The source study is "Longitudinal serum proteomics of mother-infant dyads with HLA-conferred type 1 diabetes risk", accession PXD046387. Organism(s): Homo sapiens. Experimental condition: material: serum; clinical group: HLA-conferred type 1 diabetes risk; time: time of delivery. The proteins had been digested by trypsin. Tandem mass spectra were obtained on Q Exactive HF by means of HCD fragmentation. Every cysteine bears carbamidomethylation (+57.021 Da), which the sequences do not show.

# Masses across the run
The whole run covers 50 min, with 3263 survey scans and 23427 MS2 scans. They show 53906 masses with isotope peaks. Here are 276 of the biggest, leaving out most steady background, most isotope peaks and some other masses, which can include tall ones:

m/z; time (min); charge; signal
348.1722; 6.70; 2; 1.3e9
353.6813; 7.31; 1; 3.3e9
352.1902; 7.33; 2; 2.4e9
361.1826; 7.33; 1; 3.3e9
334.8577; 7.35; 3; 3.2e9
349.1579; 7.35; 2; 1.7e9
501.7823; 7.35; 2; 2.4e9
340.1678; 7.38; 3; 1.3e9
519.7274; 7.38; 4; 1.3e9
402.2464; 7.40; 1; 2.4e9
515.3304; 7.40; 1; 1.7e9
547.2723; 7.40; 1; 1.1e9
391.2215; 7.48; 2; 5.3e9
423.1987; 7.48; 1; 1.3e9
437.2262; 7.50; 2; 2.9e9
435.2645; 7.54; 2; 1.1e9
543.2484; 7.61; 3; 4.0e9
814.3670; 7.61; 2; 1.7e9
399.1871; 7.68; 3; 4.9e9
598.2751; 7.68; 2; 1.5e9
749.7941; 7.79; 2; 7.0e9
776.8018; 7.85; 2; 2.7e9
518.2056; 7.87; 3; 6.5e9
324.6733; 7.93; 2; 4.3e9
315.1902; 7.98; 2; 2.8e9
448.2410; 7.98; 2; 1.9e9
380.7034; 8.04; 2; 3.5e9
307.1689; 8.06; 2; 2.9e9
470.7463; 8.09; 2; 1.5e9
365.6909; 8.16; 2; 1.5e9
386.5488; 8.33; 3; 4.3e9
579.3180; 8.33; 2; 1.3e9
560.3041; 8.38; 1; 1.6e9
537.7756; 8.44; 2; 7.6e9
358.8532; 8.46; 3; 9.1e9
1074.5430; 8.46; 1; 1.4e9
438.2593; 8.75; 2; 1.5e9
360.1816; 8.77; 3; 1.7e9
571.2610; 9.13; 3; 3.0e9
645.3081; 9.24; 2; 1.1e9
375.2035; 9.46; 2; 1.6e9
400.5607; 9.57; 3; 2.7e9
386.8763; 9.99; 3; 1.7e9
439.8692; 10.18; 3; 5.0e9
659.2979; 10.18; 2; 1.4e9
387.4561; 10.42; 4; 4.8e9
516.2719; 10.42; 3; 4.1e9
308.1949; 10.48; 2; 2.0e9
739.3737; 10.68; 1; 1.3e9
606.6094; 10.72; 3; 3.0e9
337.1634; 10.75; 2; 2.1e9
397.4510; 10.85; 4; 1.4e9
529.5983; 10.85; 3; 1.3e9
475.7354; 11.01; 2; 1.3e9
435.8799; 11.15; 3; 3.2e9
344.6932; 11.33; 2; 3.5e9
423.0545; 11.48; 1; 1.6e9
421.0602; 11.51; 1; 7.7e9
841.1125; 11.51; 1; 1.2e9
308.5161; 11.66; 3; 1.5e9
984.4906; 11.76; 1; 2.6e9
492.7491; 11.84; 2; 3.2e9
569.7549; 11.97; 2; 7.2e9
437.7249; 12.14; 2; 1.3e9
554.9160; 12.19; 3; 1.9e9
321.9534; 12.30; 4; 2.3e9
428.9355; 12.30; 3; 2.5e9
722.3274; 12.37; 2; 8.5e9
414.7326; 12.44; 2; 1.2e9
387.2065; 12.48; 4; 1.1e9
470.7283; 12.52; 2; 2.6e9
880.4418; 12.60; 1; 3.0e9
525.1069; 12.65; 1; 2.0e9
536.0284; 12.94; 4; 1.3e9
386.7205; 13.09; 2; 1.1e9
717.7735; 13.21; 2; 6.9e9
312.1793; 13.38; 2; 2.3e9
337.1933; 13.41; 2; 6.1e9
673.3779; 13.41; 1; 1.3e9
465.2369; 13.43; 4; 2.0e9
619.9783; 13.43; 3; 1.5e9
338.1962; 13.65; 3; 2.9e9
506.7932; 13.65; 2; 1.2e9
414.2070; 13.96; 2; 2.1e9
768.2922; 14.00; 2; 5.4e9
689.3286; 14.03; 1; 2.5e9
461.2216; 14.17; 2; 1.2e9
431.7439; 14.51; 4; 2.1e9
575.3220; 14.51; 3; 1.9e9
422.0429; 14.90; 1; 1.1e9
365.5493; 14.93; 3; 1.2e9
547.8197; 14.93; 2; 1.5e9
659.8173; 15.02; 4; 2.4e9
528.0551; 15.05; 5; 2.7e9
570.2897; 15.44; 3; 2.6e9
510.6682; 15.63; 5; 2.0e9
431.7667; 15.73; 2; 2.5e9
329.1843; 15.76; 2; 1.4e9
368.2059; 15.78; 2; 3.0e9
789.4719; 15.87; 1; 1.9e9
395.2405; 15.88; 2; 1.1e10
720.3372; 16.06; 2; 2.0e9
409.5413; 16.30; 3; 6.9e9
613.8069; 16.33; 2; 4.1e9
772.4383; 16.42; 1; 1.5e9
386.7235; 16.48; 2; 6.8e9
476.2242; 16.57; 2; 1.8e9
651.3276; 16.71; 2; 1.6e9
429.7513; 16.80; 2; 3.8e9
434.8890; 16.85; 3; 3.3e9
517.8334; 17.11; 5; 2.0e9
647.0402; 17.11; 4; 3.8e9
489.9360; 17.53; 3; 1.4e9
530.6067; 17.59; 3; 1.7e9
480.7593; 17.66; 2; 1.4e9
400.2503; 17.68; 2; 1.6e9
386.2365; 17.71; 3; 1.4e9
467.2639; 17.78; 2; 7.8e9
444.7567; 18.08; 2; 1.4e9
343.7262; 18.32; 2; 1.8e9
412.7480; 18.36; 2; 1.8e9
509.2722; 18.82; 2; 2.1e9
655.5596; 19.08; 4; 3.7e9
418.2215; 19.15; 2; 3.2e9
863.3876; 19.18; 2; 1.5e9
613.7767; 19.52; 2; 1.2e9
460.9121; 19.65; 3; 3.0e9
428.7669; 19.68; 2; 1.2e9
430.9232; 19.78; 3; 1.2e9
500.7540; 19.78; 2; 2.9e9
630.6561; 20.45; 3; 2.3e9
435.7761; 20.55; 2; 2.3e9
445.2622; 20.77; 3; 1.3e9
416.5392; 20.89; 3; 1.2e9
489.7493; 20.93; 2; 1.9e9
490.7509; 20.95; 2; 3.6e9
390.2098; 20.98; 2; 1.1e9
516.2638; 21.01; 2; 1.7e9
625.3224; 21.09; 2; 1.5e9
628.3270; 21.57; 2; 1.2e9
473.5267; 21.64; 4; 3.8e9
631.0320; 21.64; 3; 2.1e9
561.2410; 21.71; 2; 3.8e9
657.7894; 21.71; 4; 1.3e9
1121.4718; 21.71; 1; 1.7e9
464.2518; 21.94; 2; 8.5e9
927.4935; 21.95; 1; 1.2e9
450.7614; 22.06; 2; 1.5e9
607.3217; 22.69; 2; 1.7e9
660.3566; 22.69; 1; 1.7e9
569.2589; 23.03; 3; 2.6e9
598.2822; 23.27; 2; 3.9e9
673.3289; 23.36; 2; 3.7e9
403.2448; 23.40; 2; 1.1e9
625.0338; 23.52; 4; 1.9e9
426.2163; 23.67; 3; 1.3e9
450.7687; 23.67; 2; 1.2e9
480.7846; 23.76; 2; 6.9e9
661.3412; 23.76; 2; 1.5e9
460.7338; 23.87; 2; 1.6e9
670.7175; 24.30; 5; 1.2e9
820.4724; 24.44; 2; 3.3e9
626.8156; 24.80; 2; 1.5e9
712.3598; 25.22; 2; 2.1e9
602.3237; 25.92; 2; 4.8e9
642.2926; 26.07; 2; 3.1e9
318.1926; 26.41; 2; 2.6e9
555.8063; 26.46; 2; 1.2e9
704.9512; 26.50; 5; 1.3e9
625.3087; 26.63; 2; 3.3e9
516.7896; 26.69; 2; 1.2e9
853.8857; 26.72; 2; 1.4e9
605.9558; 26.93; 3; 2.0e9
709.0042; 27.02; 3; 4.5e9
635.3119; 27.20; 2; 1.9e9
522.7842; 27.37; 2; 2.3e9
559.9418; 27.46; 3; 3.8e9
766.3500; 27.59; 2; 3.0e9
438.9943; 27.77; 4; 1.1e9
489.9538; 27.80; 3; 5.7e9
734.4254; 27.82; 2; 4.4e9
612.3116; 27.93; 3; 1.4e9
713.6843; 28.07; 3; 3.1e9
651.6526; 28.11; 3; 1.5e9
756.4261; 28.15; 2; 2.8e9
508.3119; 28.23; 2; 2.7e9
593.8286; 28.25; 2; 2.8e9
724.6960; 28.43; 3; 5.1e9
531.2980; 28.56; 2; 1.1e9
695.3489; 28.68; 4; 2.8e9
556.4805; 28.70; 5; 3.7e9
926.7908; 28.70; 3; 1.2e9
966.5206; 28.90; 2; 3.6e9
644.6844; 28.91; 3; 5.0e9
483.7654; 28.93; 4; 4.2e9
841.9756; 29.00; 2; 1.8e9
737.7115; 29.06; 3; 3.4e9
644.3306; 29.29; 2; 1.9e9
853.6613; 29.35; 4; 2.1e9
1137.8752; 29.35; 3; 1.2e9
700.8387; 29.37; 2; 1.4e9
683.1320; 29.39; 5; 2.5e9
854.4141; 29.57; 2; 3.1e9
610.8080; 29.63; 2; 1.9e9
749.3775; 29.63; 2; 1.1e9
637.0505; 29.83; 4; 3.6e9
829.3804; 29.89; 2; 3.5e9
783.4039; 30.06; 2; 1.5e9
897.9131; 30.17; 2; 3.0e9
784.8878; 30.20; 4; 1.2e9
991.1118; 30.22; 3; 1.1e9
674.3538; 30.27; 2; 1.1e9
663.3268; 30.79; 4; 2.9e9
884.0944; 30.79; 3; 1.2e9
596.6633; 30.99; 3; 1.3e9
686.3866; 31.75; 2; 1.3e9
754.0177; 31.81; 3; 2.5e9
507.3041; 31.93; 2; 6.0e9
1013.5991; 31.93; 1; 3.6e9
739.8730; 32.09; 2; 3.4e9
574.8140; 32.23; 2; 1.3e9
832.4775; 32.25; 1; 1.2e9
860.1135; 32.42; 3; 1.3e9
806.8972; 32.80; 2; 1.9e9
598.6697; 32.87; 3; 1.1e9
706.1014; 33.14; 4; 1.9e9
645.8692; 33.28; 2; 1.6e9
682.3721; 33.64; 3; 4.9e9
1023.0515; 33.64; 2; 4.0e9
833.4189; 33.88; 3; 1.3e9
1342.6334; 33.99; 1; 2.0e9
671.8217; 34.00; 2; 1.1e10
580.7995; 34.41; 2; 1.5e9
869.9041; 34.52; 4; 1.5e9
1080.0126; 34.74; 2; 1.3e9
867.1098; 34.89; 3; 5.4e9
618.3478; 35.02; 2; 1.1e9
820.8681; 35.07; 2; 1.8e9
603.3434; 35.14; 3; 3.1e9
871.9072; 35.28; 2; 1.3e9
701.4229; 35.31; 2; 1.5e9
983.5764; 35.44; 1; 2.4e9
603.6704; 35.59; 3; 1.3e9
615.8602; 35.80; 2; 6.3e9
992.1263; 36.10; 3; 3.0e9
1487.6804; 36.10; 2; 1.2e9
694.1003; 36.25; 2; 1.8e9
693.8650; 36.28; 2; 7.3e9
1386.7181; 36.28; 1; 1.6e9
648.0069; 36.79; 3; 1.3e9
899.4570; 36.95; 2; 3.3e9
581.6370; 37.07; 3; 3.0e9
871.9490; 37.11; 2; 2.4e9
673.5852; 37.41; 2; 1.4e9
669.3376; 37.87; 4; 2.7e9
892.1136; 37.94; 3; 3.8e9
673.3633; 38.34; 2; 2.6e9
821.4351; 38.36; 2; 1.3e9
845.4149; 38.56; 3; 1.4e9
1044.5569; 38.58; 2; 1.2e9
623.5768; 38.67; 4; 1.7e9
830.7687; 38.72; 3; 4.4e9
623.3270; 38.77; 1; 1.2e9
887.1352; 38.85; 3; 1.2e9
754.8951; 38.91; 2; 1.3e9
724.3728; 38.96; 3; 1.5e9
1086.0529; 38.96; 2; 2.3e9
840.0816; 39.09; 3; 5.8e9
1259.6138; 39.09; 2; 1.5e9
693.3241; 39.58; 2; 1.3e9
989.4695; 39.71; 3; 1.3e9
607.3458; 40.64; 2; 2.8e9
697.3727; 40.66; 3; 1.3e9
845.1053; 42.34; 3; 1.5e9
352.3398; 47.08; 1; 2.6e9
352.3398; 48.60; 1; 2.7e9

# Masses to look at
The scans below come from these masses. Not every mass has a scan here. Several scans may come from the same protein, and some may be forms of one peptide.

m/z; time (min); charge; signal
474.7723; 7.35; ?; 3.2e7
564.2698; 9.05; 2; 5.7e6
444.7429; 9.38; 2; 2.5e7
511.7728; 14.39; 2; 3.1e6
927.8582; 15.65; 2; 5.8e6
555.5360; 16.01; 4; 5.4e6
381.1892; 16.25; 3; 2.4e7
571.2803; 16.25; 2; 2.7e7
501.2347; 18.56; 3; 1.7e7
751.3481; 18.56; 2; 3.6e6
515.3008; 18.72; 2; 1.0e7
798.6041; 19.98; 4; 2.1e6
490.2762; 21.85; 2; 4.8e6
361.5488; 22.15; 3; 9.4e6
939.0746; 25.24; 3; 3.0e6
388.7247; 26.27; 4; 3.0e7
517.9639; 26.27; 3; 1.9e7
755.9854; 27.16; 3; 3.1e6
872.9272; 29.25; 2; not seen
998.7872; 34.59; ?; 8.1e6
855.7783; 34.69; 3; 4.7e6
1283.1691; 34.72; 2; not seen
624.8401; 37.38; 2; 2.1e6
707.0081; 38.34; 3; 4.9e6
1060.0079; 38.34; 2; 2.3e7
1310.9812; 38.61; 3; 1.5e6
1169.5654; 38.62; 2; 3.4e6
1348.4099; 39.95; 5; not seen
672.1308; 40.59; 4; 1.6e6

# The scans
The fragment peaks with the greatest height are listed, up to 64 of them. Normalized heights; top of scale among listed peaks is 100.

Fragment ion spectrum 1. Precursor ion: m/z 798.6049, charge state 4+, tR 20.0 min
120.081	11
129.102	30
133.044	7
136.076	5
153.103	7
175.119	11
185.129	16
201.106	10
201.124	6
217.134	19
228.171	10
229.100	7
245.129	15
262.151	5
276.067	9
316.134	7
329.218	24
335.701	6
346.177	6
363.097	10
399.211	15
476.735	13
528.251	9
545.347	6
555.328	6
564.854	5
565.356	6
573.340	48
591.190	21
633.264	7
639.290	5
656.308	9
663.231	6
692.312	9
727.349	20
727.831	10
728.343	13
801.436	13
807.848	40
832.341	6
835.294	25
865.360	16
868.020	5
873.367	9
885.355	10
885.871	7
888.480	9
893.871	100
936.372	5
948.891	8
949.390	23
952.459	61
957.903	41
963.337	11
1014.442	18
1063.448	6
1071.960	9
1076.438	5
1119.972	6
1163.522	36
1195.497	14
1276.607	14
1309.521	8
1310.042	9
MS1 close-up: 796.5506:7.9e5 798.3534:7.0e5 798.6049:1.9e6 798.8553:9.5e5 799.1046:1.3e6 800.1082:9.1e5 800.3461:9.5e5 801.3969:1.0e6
Proposed peptides:
1. KVTPFPMSCDLQGDCACRDPQAQEHSR with an M+1 precursor (99%)
From: Pappalysin-1 (PAPPA, Q13219)
Assigned peaks: immonium F 120.081; immonium C(cam) 133.044; y1 175.119; int(PM-CO) 201.106; int(VT) 201.124; int(PF-CO) 217.134; b2 228.171; int(PM) 229.100; int(PF) 245.129; y2 262.151; int(CD) 276.067; int(PMS) 316.134; b3 329.218; b6^2 335.701; int(TPF) 346.177; int(SCD) 363.097; y3 399.211; y8^2 476.735; y4 528.251; a5 545.347; b5-H2O 555.328; b5 573.340; int(PMSCD) 591.190; y5-NH3 639.290; y5 656.308; y11^2 692.312; y6 727.349; y12^2 727.831; b7 801.436; y13^2 807.848; y14^2 865.360; y22^3 873.367; y15-NH3^2 885.355; y15^2 893.871; y16-H2O^2 948.891; y16-NH3^2 949.390; y8 952.459; y16^2 957.903; y17^2 1014.442; y18-NH3^2 1063.448; y18^2 1071.960; b19^2 1119.972; b10 1163.522; y20^2 1195.497; b11 1276.607; y22^2 1309.521

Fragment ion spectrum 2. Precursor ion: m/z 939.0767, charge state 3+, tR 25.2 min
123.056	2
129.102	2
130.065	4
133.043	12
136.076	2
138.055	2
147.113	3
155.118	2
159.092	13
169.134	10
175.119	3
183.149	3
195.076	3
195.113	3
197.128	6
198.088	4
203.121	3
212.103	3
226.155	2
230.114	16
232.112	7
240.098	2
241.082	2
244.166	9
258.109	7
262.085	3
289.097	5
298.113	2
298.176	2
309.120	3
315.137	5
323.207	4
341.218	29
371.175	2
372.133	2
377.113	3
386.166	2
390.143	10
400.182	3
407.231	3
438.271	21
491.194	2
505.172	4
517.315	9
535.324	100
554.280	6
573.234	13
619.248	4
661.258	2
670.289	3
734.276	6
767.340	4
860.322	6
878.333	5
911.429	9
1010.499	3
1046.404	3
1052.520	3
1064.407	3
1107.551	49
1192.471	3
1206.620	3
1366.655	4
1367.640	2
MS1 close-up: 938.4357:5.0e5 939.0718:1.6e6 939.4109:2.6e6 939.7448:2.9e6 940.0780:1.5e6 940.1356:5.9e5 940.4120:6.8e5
Proposed peptides:
1. TQCTQDGSWQEGACVPVTCDPPPPK (99%)
From: Pappalysin-1 (PAPPA, Q13219)
Assigned peaks: y1-H2O 129.102; immonium C(cam) 133.043; y1 147.113; immonium W 159.092; int(VP-CO) 169.134; int(PP) 195.113; int(VP) 197.128; b2-H2O 212.103; y2-H2O 226.155; b2 230.114; int(QE-H2O) 240.098; y2 244.166; int(QE) 258.109; int(CT) 262.085; int(QC) 289.097; int(PVT) 298.176; y3-H2O 323.207; y3 341.218; b3-H2O 372.133; int(TCD) 377.113; int(QEGA) 386.166; b3 390.143; y4 438.271; b4 491.194; int(CTQD) 505.172; y5 535.324; y10^2 554.280; int(PVTCD) 573.234; b5 619.248; int(PVTCDP) 670.289; b6 734.276; b8-H2O 860.322; b8 878.333; y8 911.429; y9 1010.499; b9-H2O 1046.404; b9 1064.407; y10 1107.551; b10 1192.471; y11 1206.620; y12 1366.655

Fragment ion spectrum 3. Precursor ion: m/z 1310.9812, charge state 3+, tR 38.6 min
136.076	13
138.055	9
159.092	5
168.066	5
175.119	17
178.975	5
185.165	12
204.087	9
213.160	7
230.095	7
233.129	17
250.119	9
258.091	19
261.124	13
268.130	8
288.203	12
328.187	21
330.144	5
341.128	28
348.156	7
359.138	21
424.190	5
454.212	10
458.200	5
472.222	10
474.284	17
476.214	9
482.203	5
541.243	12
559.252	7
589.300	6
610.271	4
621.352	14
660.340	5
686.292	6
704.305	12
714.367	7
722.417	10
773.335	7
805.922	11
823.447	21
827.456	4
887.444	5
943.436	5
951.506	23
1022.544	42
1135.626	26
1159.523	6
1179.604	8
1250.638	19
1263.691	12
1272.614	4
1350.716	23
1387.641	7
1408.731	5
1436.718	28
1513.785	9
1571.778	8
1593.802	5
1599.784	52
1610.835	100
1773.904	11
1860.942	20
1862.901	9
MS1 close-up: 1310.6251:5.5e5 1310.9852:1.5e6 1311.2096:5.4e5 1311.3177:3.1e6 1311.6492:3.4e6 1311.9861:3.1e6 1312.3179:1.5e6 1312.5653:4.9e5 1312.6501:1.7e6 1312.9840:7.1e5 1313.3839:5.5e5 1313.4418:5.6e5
Proposed peptides:
1. VIDLSEGISQHAWYPCTISYPYSQLAQTTFWLR (99%)
From: Pappalysin-1 (PAPPA, Q13219)
Assigned peaks: immonium Y 136.076; immonium W 159.092; y1 175.119; a2 185.165; b2 213.160; int(PC-CO) 230.095; int(YP-CO) 233.129; int(PC) 258.091; int(YP) 261.124; y2 288.203; b3 328.187; int(SYP-H2O) 330.144; int(PCT-H2O) 341.128; int(SYP) 348.156; int(PCT) 359.138; int(YPY) 424.190; int(PCTI) 472.222; y3 474.284; int(PYSQ) 476.214; int(PCTIS) 559.252; int(PYSQL) 589.300; y4 621.352; int(PYSQLA) 660.340; b7 714.367; y13^2 805.922; y6 823.447; b8 827.456; y7 951.506; y8 1022.544; y9 1135.626; b11 1179.604; b12 1250.638; y10 1263.691; y11 1350.716; a13 1408.731; b13 1436.718; y12 1513.785; a14 1571.778; y13-NH3 1593.802; b14 1599.784; y13 1610.835; y14 1773.904; y15 1860.942

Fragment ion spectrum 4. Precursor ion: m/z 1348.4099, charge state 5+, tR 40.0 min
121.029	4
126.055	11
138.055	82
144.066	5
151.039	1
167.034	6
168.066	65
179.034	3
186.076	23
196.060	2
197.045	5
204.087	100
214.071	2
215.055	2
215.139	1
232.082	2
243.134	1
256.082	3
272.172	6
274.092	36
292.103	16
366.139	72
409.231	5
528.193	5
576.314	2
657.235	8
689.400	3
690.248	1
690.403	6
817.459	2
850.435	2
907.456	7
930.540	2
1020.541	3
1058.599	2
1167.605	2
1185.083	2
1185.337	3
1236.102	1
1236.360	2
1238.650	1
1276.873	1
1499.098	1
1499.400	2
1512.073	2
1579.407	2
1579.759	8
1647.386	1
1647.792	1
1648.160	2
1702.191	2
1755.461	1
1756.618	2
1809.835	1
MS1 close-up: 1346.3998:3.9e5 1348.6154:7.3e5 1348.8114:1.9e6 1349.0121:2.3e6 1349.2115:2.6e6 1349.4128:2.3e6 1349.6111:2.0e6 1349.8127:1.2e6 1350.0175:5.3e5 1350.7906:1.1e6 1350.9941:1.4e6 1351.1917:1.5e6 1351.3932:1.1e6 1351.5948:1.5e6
Proposed peptides: no reliable match

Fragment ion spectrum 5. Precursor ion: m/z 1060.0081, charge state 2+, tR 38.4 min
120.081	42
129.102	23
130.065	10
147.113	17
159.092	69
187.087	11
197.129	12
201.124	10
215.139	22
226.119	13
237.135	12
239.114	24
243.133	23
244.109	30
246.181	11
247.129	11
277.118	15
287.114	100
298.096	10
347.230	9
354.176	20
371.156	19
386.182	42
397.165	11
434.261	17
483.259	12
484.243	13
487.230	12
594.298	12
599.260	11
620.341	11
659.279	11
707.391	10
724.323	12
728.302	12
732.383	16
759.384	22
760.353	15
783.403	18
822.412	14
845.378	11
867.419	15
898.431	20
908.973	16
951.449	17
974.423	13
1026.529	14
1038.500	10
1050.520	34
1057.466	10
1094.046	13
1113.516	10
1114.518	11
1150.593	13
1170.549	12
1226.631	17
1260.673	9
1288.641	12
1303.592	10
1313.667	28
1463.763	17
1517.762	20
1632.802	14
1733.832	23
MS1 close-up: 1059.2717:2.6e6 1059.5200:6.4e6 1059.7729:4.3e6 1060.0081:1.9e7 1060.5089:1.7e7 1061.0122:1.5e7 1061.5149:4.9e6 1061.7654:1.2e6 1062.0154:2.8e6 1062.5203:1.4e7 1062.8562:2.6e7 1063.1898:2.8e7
Proposed peptides:
1. (+43.01)-GWVTDGFSSLKDYWSTVK (90%)
From: Apolipoprotein C-III (APOC3, P02656)
Assigned peaks: immonium F 120.081; y1-H2O 129.102; y1 147.113; immonium W 159.092; int(VT) 201.124; y2 246.181; b2 287.114; y3 347.230; b3 386.182; y4 434.261; b4 487.230; y5 620.341; b6 659.279; y13^2 759.384; y6 783.403; y15^2 867.419; y7 898.431; y8 1026.529; y10 1226.631; y11 1313.667; y13 1517.762; y14 1632.802; y15 1733.832

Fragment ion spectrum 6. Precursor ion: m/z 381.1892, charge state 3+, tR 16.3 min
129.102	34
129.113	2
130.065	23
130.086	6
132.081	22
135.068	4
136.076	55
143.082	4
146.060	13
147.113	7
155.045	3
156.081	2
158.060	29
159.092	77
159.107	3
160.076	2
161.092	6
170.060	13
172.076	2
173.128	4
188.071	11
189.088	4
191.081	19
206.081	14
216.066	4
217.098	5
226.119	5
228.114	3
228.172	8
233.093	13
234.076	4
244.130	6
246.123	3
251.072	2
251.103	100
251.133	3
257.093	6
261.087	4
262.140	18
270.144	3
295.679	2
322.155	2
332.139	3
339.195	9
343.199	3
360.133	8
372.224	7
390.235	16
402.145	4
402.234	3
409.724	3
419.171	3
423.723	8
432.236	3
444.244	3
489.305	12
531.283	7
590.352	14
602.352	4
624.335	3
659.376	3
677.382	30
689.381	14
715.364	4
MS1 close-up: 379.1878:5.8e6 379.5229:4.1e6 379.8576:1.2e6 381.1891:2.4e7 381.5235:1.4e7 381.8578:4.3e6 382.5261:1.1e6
Proposed peptides:
1. DYWSTVKDK (99%)
From: Apolipoprotein C-III (APOC3, P02656)
Assigned peaks: y1-H2O 129.102; y1-NH3 130.086; immonium Y 136.076; y1 147.113; immonium W 159.092; int(ST-CO) 161.092; int(ST) 189.088; int(VK) 228.172; y2-H2O 244.130; a2 251.103; b2-H2O 261.087; y2 262.140; y5^2 295.679; y6^2 339.195; int(VKD) 343.199; y3-H2O 372.224; y3 390.235; y7-NH3^2 423.723; y7^2 432.236; int(TVKD) 444.244; y4 489.305; y5 590.352; y6-H2O 659.376; y6 677.382

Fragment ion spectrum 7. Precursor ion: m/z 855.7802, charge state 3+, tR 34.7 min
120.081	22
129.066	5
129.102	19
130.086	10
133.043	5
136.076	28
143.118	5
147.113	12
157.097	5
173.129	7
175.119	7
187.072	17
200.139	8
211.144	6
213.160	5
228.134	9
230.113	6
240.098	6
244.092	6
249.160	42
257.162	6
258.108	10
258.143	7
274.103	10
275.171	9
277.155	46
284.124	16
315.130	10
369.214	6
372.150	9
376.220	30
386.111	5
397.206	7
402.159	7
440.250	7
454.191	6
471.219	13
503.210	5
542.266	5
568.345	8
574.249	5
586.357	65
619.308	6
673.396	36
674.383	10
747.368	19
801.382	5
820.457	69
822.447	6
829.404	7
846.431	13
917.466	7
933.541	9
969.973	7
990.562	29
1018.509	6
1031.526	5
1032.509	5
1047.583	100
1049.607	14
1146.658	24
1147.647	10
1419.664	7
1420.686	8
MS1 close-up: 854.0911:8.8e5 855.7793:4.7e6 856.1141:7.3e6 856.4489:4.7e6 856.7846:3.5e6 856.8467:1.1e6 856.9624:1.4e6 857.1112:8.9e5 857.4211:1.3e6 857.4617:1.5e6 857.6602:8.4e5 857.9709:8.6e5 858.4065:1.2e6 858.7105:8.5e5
Proposed peptides:
1. LYVN(+0.98)GAQVATSGEQVGGIFSPLTQK (95%)
From: Pappalysin-1 (PAPPA, Q13219)
Assigned peaks: immonium F 120.081; int(GA) 129.066; y1-H2O 129.102; y1-NH3 130.086; immonium Y 136.076; y1 147.113; int(VG) 157.097; int(GE) 187.072; int(QV-CO) 200.139; int(PL) 211.144; int(QV) 228.134; int(TQ) 230.113; int(EQ-H2O) 240.098; int(N(+0.98)GA) 244.092; a2 249.160; y2-H2O 257.162; int(EQ) 258.108; y2-NH3 258.143; int(SGE) 274.103; y2 275.171; b2 277.155; int(GEQ) 315.130; int(N(+0.98)GAQ) 372.150; b3 376.220; int(SGEQ) 402.159; int(PLTQ) 440.250; y5-H2O 568.345; y5 586.357; b6 619.308; y6 673.396; b7 747.368; y7 820.457; b8-NH3 829.404; b8 846.431; b9 917.466; y8 933.541; y9 990.562; b10 1018.509; y10 1047.583; y11 1146.658; b14 1419.664

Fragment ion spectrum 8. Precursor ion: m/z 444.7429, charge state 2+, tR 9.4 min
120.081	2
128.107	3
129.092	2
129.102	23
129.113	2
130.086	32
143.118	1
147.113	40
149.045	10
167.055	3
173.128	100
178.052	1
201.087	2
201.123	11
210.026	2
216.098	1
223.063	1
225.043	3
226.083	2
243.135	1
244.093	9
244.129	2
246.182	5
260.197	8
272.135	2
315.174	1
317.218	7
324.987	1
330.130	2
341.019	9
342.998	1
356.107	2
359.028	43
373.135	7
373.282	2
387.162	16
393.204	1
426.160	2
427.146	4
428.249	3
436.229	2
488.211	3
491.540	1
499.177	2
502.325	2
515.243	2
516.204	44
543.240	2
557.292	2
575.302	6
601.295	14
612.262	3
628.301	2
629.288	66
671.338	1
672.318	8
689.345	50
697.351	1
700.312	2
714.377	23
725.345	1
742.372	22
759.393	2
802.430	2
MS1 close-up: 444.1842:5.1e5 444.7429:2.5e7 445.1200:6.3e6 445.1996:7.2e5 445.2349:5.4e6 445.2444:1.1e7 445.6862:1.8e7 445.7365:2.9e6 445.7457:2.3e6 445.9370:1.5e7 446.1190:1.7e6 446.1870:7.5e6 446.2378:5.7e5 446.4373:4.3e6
Proposed peptides:
1. RDDELIK (99%)
From: Pappalysin-1 (PAPPA, Q13219)
Assigned peaks: y1-H2O 129.102; a1 129.113; y1-NH3 130.086; y1 147.113; int(EL) 243.135; y2 260.197; b2 272.135; y3 373.282; b3 387.162; parent-NH3^2 436.229; a4 488.211; b4-NH3 499.177; y4 502.325; b4 516.204; a5 601.295; b5-NH3 612.262; b5 629.288; a6 714.377; b6-NH3 725.345; b6 742.372

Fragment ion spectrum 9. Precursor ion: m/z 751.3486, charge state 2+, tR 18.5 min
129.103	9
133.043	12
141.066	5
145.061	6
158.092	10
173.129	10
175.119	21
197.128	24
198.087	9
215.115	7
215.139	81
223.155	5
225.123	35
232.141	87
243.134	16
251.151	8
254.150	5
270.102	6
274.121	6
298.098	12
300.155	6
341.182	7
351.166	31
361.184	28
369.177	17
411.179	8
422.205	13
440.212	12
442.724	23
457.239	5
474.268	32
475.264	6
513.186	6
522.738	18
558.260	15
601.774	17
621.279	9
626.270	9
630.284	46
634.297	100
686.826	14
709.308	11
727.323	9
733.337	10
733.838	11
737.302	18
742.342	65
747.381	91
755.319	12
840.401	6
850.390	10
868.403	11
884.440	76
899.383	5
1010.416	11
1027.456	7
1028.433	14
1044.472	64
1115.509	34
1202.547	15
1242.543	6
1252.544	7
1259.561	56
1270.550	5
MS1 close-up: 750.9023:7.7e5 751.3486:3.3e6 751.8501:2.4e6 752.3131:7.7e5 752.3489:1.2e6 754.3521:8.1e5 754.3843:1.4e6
Proposed peptides:
1. ELGSACHLCLEGR (99%)
From: Pappalysin-1 (PAPPA, Q13219)
Assigned peaks: immonium C(cam) 133.043; int(GS) 145.061; y1-NH3 158.092; y1 175.119; y2-NH3 215.115; a2 215.139; int(HL-CO) 223.155; b2-H2O 225.123; y2 232.141; b2 243.134; int(HL) 251.151; int(CH-CO) 270.102; int(LC) 274.121; int(CH) 298.098; b3 300.155; y3 361.184; b4-H2O 369.177; int(CHL) 411.179; b5-H2O 440.212; y7^2 442.724; y4-NH3 457.239; y4 474.268; y8^2 522.738; y9^2 558.260; y10^2 601.774; y11-H2O^2 621.279; y11^2 630.284; y5 634.297; y12^2 686.826; a7 727.323; b7-H2O 737.302; parent-H2O^2 742.342; y6 747.381; b7 755.319; a8 840.401; b8-H2O 850.390; b8 868.403; y7 884.440; b9-H2O 1010.416; b9 1028.433; y8 1044.472; y9 1115.509; y10 1202.547; y11-NH3 1242.543; b11-H2O 1252.544; y11 1259.561; b11 1270.550

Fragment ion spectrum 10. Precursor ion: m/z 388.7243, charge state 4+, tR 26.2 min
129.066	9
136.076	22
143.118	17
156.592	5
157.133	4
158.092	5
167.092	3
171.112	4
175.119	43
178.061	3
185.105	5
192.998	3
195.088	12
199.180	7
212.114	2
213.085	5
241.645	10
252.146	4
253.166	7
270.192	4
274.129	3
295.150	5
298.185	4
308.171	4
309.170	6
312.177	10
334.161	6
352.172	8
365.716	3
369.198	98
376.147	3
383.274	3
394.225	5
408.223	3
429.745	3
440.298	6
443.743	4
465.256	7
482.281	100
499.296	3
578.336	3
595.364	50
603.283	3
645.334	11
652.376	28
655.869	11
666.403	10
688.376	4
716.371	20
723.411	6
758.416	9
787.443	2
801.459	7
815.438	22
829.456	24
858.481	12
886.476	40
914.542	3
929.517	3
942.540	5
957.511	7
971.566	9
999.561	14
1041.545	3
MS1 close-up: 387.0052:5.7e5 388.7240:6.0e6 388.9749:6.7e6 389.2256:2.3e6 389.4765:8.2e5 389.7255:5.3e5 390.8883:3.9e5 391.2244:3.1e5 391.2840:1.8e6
Proposed peptides:
1. AGLLRPDYALLGHR (99%)
From: N-acetylmuramoyl-L-alanine amidase (PGLYRP2, Q96PD5)
Assigned peaks: b2 129.066; immonium Y 136.076; int(GL-CO) 143.118; y2^2 156.592; y1-NH3 158.092; int(GH-CO) 167.092; int(GL) 171.112; y1 175.119; y3^2 185.105; int(GH) 195.088; int(PD) 213.085; y4^2 241.645; int(LR) 270.192; y2-NH3 295.150; y5^2 298.185; int(LGH) 308.171; y2 312.177; y3-NH3 352.172; y3 369.198; int(PDY) 376.147; int(LLR) 383.274; int(GLLR) 440.298; b8^2 443.743; y4-NH3 465.256; y4 482.281; y5-NH3 578.336; y5 595.364; y11^2 655.869; y6 666.403; b7 723.411; y7 829.456; a8 858.481; b8 886.476; a9 929.517; b9 957.511; y9 1041.545

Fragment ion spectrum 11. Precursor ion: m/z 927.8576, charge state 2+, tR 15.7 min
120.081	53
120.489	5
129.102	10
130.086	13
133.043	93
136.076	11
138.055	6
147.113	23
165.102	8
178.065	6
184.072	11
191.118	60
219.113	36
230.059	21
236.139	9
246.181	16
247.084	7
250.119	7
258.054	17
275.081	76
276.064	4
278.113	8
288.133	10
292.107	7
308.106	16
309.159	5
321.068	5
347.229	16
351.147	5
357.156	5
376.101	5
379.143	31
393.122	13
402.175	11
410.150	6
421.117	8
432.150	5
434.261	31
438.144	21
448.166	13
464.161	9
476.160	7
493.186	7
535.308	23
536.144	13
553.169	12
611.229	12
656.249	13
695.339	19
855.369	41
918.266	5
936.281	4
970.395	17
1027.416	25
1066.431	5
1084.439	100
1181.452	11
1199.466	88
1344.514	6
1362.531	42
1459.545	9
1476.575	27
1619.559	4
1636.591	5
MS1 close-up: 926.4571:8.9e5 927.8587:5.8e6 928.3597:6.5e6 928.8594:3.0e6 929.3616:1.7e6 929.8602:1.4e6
Proposed peptides:
1. AFCNYDGGDCCTSTVK (99%)
From: Pappalysin-1 (PAPPA, Q13219)
Assigned peaks: immonium F 120.081; y1-H2O 129.102; y1-NH3 130.086; immonium C(cam) 133.043; immonium Y 136.076; y1 147.113; a2 191.118; b2 219.113; y2 246.181; int(CN-CO) 247.084; int(NY-CO) 250.119; int(CN) 275.081; int(DC) 276.064; int(NY) 278.113; int(FC) 308.106; int(CC) 321.068; y3 347.229; a3 351.147; b3 379.143; y4 434.261; int(CNY) 438.144; b4-NH3 476.160; b4 493.186; y5 535.308; int(CNYD) 553.169; b5 656.249; y6 695.339; y7 855.369; y8 970.395; y9 1027.416; y10-H2O 1066.431; y10 1084.439; y11-H2O 1181.452; y11 1199.466; y12-H2O 1344.514; y12 1362.531; y13-NH3 1459.545; y13 1476.575; y14 1636.591

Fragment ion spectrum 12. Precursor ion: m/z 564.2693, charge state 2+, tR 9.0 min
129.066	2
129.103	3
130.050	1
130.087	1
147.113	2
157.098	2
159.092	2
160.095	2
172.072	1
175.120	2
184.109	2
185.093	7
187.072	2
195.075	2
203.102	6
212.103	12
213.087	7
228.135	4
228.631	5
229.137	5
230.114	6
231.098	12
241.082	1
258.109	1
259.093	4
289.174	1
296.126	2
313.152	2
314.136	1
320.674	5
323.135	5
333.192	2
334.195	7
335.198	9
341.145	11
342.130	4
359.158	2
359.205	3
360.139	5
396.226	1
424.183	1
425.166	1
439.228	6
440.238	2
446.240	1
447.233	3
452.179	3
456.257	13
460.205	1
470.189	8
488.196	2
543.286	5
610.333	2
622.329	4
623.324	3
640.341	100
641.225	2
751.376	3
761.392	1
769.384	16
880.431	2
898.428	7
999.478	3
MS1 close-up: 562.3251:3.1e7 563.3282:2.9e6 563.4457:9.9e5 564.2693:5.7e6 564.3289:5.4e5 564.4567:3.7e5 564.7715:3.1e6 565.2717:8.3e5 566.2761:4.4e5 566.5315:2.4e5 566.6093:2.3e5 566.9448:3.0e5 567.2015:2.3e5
Proposed peptides:
1. GATEEPSPPSR (99%)
From: Pappalysin-1 (PAPPA, Q13219)
Assigned peaks: b2 129.066; int(PS-CO) 157.098; y1 175.120; int(PS) 185.093; int(TE-CO) 203.102; b3-H2O 212.103; int(TE-H2O) 213.087; b3 230.114; int(TE) 231.098; int(EE-H2O) 241.082; int(EE) 259.093; int(EPS-H2O) 296.126; int(EPS) 314.136; y6^2 320.674; b4-H2O 341.145; int(TEE-H2O) 342.130; b4 359.158; y3 359.205; int(TEE) 360.139; y4-NH3 439.228; y4 456.257; a5 460.205; b5-H2O 470.189; b5 488.196; y5 543.286; y6-H2O 622.329; y6-NH3 623.324; y6 640.341; y7-H2O 751.376; y7 769.384; y8-H2O 880.431; y8 898.428; y9 999.478

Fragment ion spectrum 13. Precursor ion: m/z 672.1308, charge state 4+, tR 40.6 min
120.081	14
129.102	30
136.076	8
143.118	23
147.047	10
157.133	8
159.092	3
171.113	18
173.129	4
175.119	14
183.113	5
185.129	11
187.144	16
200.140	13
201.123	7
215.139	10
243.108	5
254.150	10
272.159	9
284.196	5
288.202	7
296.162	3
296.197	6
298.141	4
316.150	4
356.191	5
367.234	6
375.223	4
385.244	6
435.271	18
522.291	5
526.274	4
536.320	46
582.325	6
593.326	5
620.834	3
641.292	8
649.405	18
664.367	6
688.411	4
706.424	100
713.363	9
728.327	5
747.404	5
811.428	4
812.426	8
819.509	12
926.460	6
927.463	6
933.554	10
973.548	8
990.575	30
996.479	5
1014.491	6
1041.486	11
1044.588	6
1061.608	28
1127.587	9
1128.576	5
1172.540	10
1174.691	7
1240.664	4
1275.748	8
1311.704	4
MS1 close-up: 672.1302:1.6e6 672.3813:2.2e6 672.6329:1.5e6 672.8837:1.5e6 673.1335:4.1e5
Proposed peptides:
1. AKSPPTMVDSLLAVTLAGNLGLTFLR (99%)
From: N-acetylmuramoyl-L-alanine amidase (PGLYRP2, Q96PD5)
Assigned peaks: immonium F 120.081; int(AV-CO) 143.118; int(LA-CO) 157.133; int(AV) 171.113; int(SL-CO) 173.129; y1 175.119; b2-NH3 183.113; int(LA) 185.129; int(TL-CO) 187.144; b2 200.140; int(SL) 201.123; int(TL) 215.139; int(AGN) 243.108; int(AVT-H2O) 254.150; int(AVT) 272.159; int(LAV) 284.196; y2 288.202; int(PPT) 296.162; int(DSL-H2O) 298.141; int(DSL) 316.150; int(LAGN) 356.191; int(SLLA) 385.244; y3 435.271; int(PPTMV) 526.274; y4 536.320; b6 582.325; b12^2 620.834; y5 649.405; y6-H2O 688.411; y6 706.424; b7 713.363; b15-H2O^2 747.404; b8 812.426; y7 819.509; b9 927.463; y8 933.554; y9-NH3 973.548; y9 990.575; b10-H2O 996.479; b10 1014.491; y10-NH3 1044.588; y10 1061.608; b11 1127.587; y11 1174.691; b12 1240.664; y12 1275.748; b13 1311.704

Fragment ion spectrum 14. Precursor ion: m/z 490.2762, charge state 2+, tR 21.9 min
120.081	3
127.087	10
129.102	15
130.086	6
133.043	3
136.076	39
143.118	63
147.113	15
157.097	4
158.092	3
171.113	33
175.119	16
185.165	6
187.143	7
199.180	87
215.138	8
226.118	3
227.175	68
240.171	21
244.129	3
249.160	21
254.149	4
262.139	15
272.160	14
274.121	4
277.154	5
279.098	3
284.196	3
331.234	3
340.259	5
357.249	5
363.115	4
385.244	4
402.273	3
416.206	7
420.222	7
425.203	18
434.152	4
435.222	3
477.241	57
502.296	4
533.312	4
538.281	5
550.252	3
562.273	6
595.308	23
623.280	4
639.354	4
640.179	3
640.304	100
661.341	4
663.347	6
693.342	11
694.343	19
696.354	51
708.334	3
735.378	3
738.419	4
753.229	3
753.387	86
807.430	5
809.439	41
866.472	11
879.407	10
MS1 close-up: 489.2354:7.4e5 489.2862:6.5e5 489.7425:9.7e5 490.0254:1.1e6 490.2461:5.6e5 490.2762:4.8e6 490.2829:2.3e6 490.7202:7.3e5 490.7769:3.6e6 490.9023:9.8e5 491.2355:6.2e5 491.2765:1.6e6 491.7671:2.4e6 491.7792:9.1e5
Proposed peptides:
1. AVITGLYDK (99%)
From: Pappalysin-1 (PAPPA, Q13219)
Assigned peaks: y1-H2O 129.102; y1-NH3 130.086; immonium Y 136.076; a2 143.118; y1 147.113; b2 171.113; y2-H2O 244.129; int(ITG-H2O) 254.149; y2 262.139; int(ITG) 272.160; b3 284.196; a4 357.249; b4 385.244; y3 425.203; int(TGLY) 435.222; y4 538.281; y5 595.308; y6 696.354; y7 809.439

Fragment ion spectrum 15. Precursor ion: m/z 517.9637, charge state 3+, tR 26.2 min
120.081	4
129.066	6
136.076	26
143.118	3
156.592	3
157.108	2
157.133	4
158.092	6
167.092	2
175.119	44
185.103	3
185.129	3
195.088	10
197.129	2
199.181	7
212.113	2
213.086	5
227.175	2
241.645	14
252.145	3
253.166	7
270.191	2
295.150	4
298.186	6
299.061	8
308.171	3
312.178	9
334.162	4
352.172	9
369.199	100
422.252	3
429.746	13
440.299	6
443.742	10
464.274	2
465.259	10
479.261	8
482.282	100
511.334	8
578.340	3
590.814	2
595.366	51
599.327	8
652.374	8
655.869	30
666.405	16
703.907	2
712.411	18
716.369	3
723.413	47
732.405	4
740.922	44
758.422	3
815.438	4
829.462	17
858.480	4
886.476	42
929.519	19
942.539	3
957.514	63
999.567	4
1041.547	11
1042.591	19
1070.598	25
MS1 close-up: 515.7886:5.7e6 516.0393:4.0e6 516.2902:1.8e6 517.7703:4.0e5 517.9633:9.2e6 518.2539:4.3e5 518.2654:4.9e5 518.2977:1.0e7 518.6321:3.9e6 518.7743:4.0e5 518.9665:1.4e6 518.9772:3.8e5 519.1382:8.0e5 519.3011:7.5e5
Same neutral mass as scan 10, at another charge and at about the same time. The peaks in common include that scan's y4, y4^2, y5, y5^2, y6, y7, y9 and y11^2.
Proposed peptides:
1. AGLLRPDYALLGHR (99%)
From: N-acetylmuramoyl-L-alanine amidase (PGLYRP2, Q96PD5)
Assigned peaks: b2 129.066; immonium Y 136.076; y2^2 156.592; y1-H2O 157.108; int(AL-CO) 157.133; y1-NH3 158.092; int(GH-CO) 167.092; y1 175.119; y3^2 185.103; int(AL) 185.129; int(GH) 195.088; int(LL-CO) 199.181; int(PD) 213.086; int(LL) 227.175; y4^2 241.645; int(LR) 270.191; y2-NH3 295.150; y5^2 298.186; int(LGH) 308.171; y2 312.178; y3-NH3 352.172; y3 369.199; int(GLLR) 440.299; b8^2 443.742; y4-H2O 464.274; y4-NH3 465.259; b9^2 479.261; y4 482.282; b5 511.334; y5-NH3 578.340; y10-NH3^2 590.814; y5 595.366; y10^2 599.327; y11^2 655.869; y6 666.405; y12^2 712.411; b7 723.413; y13-NH3^2 732.405; y13^2 740.922; y7 829.462; a8 858.480; b8 886.476; a9 929.519; b9 957.514; y9 1041.547; b10 1070.598

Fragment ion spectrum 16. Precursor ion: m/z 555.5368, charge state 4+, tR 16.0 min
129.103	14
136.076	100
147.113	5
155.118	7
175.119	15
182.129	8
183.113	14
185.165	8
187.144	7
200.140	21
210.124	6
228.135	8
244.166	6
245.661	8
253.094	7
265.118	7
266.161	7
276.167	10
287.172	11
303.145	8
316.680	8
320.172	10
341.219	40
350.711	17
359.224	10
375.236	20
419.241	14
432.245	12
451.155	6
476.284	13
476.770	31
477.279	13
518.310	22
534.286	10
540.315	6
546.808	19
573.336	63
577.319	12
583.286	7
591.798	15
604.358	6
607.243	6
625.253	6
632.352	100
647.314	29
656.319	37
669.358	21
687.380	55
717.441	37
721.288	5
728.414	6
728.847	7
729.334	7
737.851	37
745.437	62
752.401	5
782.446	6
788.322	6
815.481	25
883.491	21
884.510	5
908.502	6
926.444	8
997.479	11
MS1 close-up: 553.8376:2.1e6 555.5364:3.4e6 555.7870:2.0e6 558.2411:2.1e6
Proposed peptides:
1. YRVVNLYEDDHKNPTVTR (99%)
From: Pappalysin-1 (PAPPA, Q13219)
Assigned peaks: immonium Y 136.076; y1 175.119; int(NL-CO) 200.140; b3^2 210.124; int(NL) 228.135; int(DH) 253.094; int(HK) 266.161; y2 276.167; y5^2 287.172; b2-NH3 303.145; b5^2 316.680; b2 320.172; y3 375.236; b3 419.241; y4 476.284; y8^2 476.770; b4 518.310; y9^2 534.286; y5 573.336; y10-NH3^2 583.286; y10^2 591.798; a5 604.358; b5 632.352; y11-H2O^2 647.314; y11^2 656.319; y6 687.380; a6 717.441; b6-NH3 728.414; y12-H2O^2 728.847; y12-NH3^2 729.334; y12^2 737.851; b6 745.437; y7 815.481; b7 908.502

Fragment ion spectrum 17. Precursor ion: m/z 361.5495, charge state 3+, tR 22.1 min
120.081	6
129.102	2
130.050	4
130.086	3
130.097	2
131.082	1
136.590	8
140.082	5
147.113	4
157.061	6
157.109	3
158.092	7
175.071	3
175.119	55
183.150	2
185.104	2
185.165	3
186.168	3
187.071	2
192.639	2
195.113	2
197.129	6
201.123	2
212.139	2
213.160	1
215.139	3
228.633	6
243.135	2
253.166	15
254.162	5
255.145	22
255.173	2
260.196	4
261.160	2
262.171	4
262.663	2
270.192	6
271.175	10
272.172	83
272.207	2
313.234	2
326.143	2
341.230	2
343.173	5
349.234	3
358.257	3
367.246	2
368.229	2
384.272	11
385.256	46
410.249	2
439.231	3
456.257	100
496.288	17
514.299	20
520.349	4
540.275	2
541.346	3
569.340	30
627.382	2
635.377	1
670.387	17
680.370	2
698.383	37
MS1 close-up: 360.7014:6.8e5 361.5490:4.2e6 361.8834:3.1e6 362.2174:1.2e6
Proposed peptides:
1. LRADLELPR (99%)
From: Pappalysin-1 (PAPPA, Q13219)
Assigned peaks: y2^2 136.590; y1-H2O 157.109; y1-NH3 158.092; y1 175.119; int(AD) 187.071; int(LE-CO) 215.139; b4^2 228.633; int(LE) 243.135; b2-NH3 253.166; y2-H2O 254.162; y2-NH3 255.145; b2 270.192; y2 272.172; a3 313.234; b3 341.230; int(RAD) 343.173; y3-H2O 367.246; y3-NH3 368.229; y3 385.256; b4-NH3 439.231; b4 456.257; y4-H2O 496.288; y4 514.299; a5 541.346; b5 569.340; y5 627.382; a6 670.387; b6-H2O 680.370; b6 698.383

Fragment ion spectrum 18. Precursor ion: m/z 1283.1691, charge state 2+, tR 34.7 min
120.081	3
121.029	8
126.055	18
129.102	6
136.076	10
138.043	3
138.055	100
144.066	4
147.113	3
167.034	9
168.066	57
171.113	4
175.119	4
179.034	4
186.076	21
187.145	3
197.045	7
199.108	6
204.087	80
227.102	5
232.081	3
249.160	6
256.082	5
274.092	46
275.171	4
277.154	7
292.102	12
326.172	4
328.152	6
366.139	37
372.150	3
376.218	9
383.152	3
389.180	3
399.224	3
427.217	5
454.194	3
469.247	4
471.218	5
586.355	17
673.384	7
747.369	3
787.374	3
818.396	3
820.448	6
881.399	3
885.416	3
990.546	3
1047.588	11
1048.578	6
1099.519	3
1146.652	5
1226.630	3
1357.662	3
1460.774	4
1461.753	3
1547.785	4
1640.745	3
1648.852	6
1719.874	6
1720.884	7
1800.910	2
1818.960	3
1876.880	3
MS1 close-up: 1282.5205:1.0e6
Same neutral mass as scan 7, at another charge and at about the same time. The peaks in common include scan 7's y1, y2, y5, y6, y7, y9, y10 and y11.
Proposed peptides:
1. LYVN(+0.98)GAQVATSGEQVGGIFSPLTQK (80%)
2. LYVNGAQ(+0.98)VATSGEQVGGIFSPLTQK (10%)
Positional isomers that this scan does not fully resolve.
From: Pappalysin-1 (PAPPA, Q13219)
Assigned peaks for the first candidate: immonium F 120.081; y1-H2O 129.102; immonium Y 136.076; y1 147.113; a2 249.160; y2 275.171; b2 277.154; b3 376.218; y5 586.355; y6 673.384; b7 747.369; y7 820.448; y9 990.546; y10 1047.588; y11 1146.652; y24^2 1226.630; y14 1460.774; y15 1547.785; y16 1648.852; y17 1719.874; y17 isotope 1720.884; y18 1818.960

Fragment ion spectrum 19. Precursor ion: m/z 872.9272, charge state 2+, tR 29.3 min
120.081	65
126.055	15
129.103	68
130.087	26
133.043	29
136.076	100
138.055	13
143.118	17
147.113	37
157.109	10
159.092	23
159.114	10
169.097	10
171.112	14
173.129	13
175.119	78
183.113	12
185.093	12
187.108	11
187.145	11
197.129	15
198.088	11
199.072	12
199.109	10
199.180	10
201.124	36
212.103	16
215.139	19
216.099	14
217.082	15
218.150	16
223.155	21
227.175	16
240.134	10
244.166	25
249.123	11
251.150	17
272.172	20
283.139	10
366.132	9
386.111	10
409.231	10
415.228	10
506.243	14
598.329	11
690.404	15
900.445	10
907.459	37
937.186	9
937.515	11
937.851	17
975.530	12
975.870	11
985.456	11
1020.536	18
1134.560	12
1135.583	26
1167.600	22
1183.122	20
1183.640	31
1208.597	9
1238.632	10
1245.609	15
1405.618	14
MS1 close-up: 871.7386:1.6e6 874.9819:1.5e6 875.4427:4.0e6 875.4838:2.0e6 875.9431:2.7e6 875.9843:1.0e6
Proposed peptides:
1. EFTEAFLGCPAIHPR (99%)
From: N-acetylmuramoyl-L-alanine amidase (PGLYRP2, Q96PD5)
Assigned peaks: immonium F 120.081; immonium C(cam) 133.043; y1-H2O 157.109; y1 175.119; a2 249.123; y2 272.172; y3 409.231; y6 690.404; y8 907.459; y9 1020.536; y10 1167.600; y11 1238.632

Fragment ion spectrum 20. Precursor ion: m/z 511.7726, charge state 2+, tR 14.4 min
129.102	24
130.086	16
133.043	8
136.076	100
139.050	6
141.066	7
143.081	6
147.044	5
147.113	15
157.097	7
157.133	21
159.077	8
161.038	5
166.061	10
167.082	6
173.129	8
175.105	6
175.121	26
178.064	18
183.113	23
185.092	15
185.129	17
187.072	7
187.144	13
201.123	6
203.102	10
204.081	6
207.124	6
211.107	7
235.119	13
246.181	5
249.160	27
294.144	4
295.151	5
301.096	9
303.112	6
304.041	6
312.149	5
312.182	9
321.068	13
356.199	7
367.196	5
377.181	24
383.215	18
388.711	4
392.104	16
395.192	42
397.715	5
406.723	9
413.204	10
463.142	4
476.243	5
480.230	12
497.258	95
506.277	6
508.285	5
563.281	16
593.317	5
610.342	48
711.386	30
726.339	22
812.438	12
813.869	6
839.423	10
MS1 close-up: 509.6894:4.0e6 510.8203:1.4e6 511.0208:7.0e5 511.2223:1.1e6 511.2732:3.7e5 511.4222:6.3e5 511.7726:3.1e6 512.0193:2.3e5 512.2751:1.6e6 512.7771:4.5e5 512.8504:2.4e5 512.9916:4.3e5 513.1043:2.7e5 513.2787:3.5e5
Proposed peptides:
1. (-17.03)-QVTTINAHR (99%)
From: Pappalysin-1 (PAPPA, Q13219)
Assigned peaks: y1 175.121; a2 183.113; b2 211.107; b3-H2O 294.144; y2-NH3 295.151; y2 312.182; y6^2 356.199; y3 383.215; b4-H2O 395.192; y7-H2O^2 397.715; y7^2 406.723; b4 413.204; y4-NH3 480.230; y4 497.258; y5-NH3 593.317; y5 610.342; y6 711.386; y7 812.438

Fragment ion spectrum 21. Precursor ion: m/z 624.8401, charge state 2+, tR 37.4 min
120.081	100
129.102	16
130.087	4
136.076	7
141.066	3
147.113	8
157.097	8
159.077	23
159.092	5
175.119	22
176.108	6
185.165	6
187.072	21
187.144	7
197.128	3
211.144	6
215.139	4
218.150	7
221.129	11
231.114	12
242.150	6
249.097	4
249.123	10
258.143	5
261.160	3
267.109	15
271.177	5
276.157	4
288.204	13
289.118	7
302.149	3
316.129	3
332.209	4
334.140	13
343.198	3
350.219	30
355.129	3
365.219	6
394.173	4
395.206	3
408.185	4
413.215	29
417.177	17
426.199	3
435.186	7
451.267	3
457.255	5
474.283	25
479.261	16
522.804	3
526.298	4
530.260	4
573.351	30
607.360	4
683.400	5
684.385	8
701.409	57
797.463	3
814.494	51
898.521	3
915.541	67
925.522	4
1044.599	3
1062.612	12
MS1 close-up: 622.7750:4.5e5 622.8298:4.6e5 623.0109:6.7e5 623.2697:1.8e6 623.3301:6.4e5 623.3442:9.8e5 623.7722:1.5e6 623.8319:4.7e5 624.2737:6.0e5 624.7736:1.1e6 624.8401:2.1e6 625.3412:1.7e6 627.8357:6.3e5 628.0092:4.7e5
Proposed peptides:
1. DAFTLQVWLR (99%)
From: Pappalysin-1 (PAPPA, Q13219)
Assigned peaks: immonium F 120.081; a2 159.077; immonium W 159.092; y1 175.119; b2 187.072; int(TL-CO) 187.144; int(TL-H2O) 197.128; int(TL) 215.139; int(FT-CO) 221.129; int(FT-H2O) 231.114; int(LQ) 242.150; int(FT) 249.123; y2-NH3 271.177; y2 288.204; b3-H2O 316.129; b3 334.140; int(TLQ) 343.198; b4-H2O 417.177; b4 435.186; y3-NH3 457.255; y3 474.283; y8-H2O^2 522.804; b5-H2O 530.260; y4 573.351; y5-NH3 684.385; y5 701.409; y6-NH3 797.463; y6 814.494; y7-NH3 898.521; y7 915.541; y8-H2O 1044.599; y8 1062.612

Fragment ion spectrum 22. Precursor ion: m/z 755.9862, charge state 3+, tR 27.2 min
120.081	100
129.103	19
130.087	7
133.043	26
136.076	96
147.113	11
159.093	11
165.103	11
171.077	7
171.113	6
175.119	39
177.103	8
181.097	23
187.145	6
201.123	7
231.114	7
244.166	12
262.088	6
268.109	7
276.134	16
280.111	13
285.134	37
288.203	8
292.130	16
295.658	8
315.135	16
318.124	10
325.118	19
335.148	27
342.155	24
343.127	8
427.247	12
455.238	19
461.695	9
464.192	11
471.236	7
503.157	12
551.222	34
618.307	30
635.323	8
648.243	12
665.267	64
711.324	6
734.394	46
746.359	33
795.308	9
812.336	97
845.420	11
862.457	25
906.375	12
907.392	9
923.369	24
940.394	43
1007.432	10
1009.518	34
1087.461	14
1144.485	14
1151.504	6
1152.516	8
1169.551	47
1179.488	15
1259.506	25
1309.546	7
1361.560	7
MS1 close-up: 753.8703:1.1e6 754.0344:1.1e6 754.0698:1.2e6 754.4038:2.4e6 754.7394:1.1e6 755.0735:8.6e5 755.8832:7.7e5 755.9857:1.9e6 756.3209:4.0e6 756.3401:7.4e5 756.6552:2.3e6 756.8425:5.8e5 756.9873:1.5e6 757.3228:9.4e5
Proposed peptides:
1. FHGLYQCTN(+0.98)GFQFNSECR (99%)
From: Pappalysin-1 (PAPPA, Q13219)
Assigned peaks: immonium F 120.081; immonium C(cam) 133.043; immonium Y 136.076; int(GL) 171.113; y1 175.119; int(CT) 262.088; int(FQ) 276.134; b2 285.134; int(YQ) 292.130; y2-NH3 318.124; y2 335.148; b3 342.155; a4 427.247; b4 455.238; y7-H2O^2 461.695; y3 464.192; int(HGLY) 471.236; y4 551.222; b5 618.307; y5-NH3 648.243; y5 665.267; b6 746.359; y6-NH3 795.308; y6 812.336; y7-NH3 923.369; y7 940.394; b8 1007.432; y8 1087.461; y9 1144.485; b10 1179.488; y10 1259.506

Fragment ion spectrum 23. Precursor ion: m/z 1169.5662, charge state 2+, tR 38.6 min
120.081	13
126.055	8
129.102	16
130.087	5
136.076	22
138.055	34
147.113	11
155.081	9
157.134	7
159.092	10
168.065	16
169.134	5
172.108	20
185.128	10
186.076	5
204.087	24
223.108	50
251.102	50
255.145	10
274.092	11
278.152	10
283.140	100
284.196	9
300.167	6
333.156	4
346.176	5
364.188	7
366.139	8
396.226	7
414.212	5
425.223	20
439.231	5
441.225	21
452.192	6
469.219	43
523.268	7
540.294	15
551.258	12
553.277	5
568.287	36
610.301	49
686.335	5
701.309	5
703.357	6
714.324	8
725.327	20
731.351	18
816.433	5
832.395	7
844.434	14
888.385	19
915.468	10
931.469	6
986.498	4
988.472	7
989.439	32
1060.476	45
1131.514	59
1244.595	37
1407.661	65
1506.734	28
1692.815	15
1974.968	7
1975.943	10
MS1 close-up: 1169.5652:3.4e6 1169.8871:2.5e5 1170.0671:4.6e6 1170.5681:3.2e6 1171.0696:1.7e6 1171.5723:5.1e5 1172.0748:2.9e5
Proposed peptides:
1. SYLPGQWVYLAATYDGQFMK (99%)
From: Pappalysin-1 (PAPPA, Q13219)
Assigned peaks: immonium F 120.081; y1-H2O 129.102; y1-NH3 130.087; immonium Y 136.076; y1 147.113; int(PG) 155.081; int(LA-CO) 157.134; immonium W 159.092; int(LA) 185.128; a2 223.108; b2 251.102; y2 278.152; int(PGQ) 283.140; int(GQF) 333.156; b3-H2O 346.176; b3 364.188; int(LPGQ) 396.226; int(QWV) 414.212; y3 425.223; int(PGQW) 469.219; y4 553.277; int(PGQWV) 568.287; y5 610.301; y6 725.327; int(PGQWVY) 731.351; b7 832.395; y7 888.385; b8 931.469; y8 989.439; y9 1060.476; y10 1131.514; y11 1244.595; y12 1407.661; y13 1506.734; y14 1692.815; y17 1974.968

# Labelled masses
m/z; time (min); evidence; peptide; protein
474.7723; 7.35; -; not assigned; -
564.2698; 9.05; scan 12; GATEEPSPPSR; PAPPA
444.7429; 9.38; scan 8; RDDELIK; PAPPA
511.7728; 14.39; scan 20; (-17.03)-QVTTINAHR; PAPPA
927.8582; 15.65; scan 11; AFCNYDGGDCCTSTVK; PAPPA
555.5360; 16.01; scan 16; YRVVNLYEDDHKNPTVTR; PAPPA
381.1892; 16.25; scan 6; DYWSTVKDK; APOC3
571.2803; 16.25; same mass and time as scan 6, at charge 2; DYWSTVKDK; APOC3
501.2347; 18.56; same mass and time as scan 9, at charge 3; ELGSACHLCLEGR; PAPPA
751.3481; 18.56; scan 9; ELGSACHLCLEGR; PAPPA
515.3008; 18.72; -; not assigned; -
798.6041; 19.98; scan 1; KVTPFPMSCDLQGDCACRDPQAQEHSR with an M+1 precursor; PAPPA
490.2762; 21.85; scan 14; AVITGLYDK; PAPPA
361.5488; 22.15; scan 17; LRADLELPR; PAPPA
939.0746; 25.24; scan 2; TQCTQDGSWQEGACVPVTCDPPPPK; PAPPA
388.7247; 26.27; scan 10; AGLLRPDYALLGHR; PGLYRP2
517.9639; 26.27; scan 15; AGLLRPDYALLGHR; PGLYRP2
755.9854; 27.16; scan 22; FHGLYQCTN(+0.98)GFQFNSECR; PAPPA
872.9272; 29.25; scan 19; EFTEAFLGCPAIHPR; PGLYRP2
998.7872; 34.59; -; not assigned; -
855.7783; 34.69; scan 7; LYVN(+0.98)GAQVATSGEQVGGIFSPLTQK; PAPPA
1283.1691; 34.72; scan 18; LYVN(+0.98)GAQVATSGEQVGGIFSPLTQK (site uncertain); PAPPA
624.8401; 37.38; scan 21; DAFTLQVWLR; PAPPA
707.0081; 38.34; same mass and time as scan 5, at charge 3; (+43.01)-GWVTDGFSSLKDYWSTVK; APOC3
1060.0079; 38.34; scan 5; (+43.01)-GWVTDGFSSLKDYWSTVK; APOC3
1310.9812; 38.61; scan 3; VIDLSEGISQHAWYPCTISYPYSQLAQTTFWLR; PAPPA
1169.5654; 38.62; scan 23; SYLPGQWVYLAATYDGQFMK; PAPPA
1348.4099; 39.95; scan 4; not assigned; -
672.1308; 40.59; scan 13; AKSPPTMVDSLLAVTLAGNLGLTFLR; PGLYRP2

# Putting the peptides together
- Scans 1, 2, 3, 7, 8, 9, 11, 12, 14, 16, 17, 18, 20, 21, 22 and 23: 15 peptides of Pappalysin-1 (PAPPA, Q13219). These scans cover residues 85-95, 108-126, 135-143, 181-234, 355-372, 705-717, 1055-1087, 1252-1258, 1397-1439, 1574-1589 and 1592-1618 of its 1627 residues.
- Scans 5 and 6: 2 peptides of Apolipoprotein C-III (APOC3, P02656). These scans cover residues 61-80 of its 99 residues.
- Scans 10, 13, 15 and 19: 3 peptides of N-acetylmuramoyl-L-alanine amidase (PGLYRP2, Q96PD5). These scans cover residues 208-233, 371-385 and 510-523 of its 576 residues.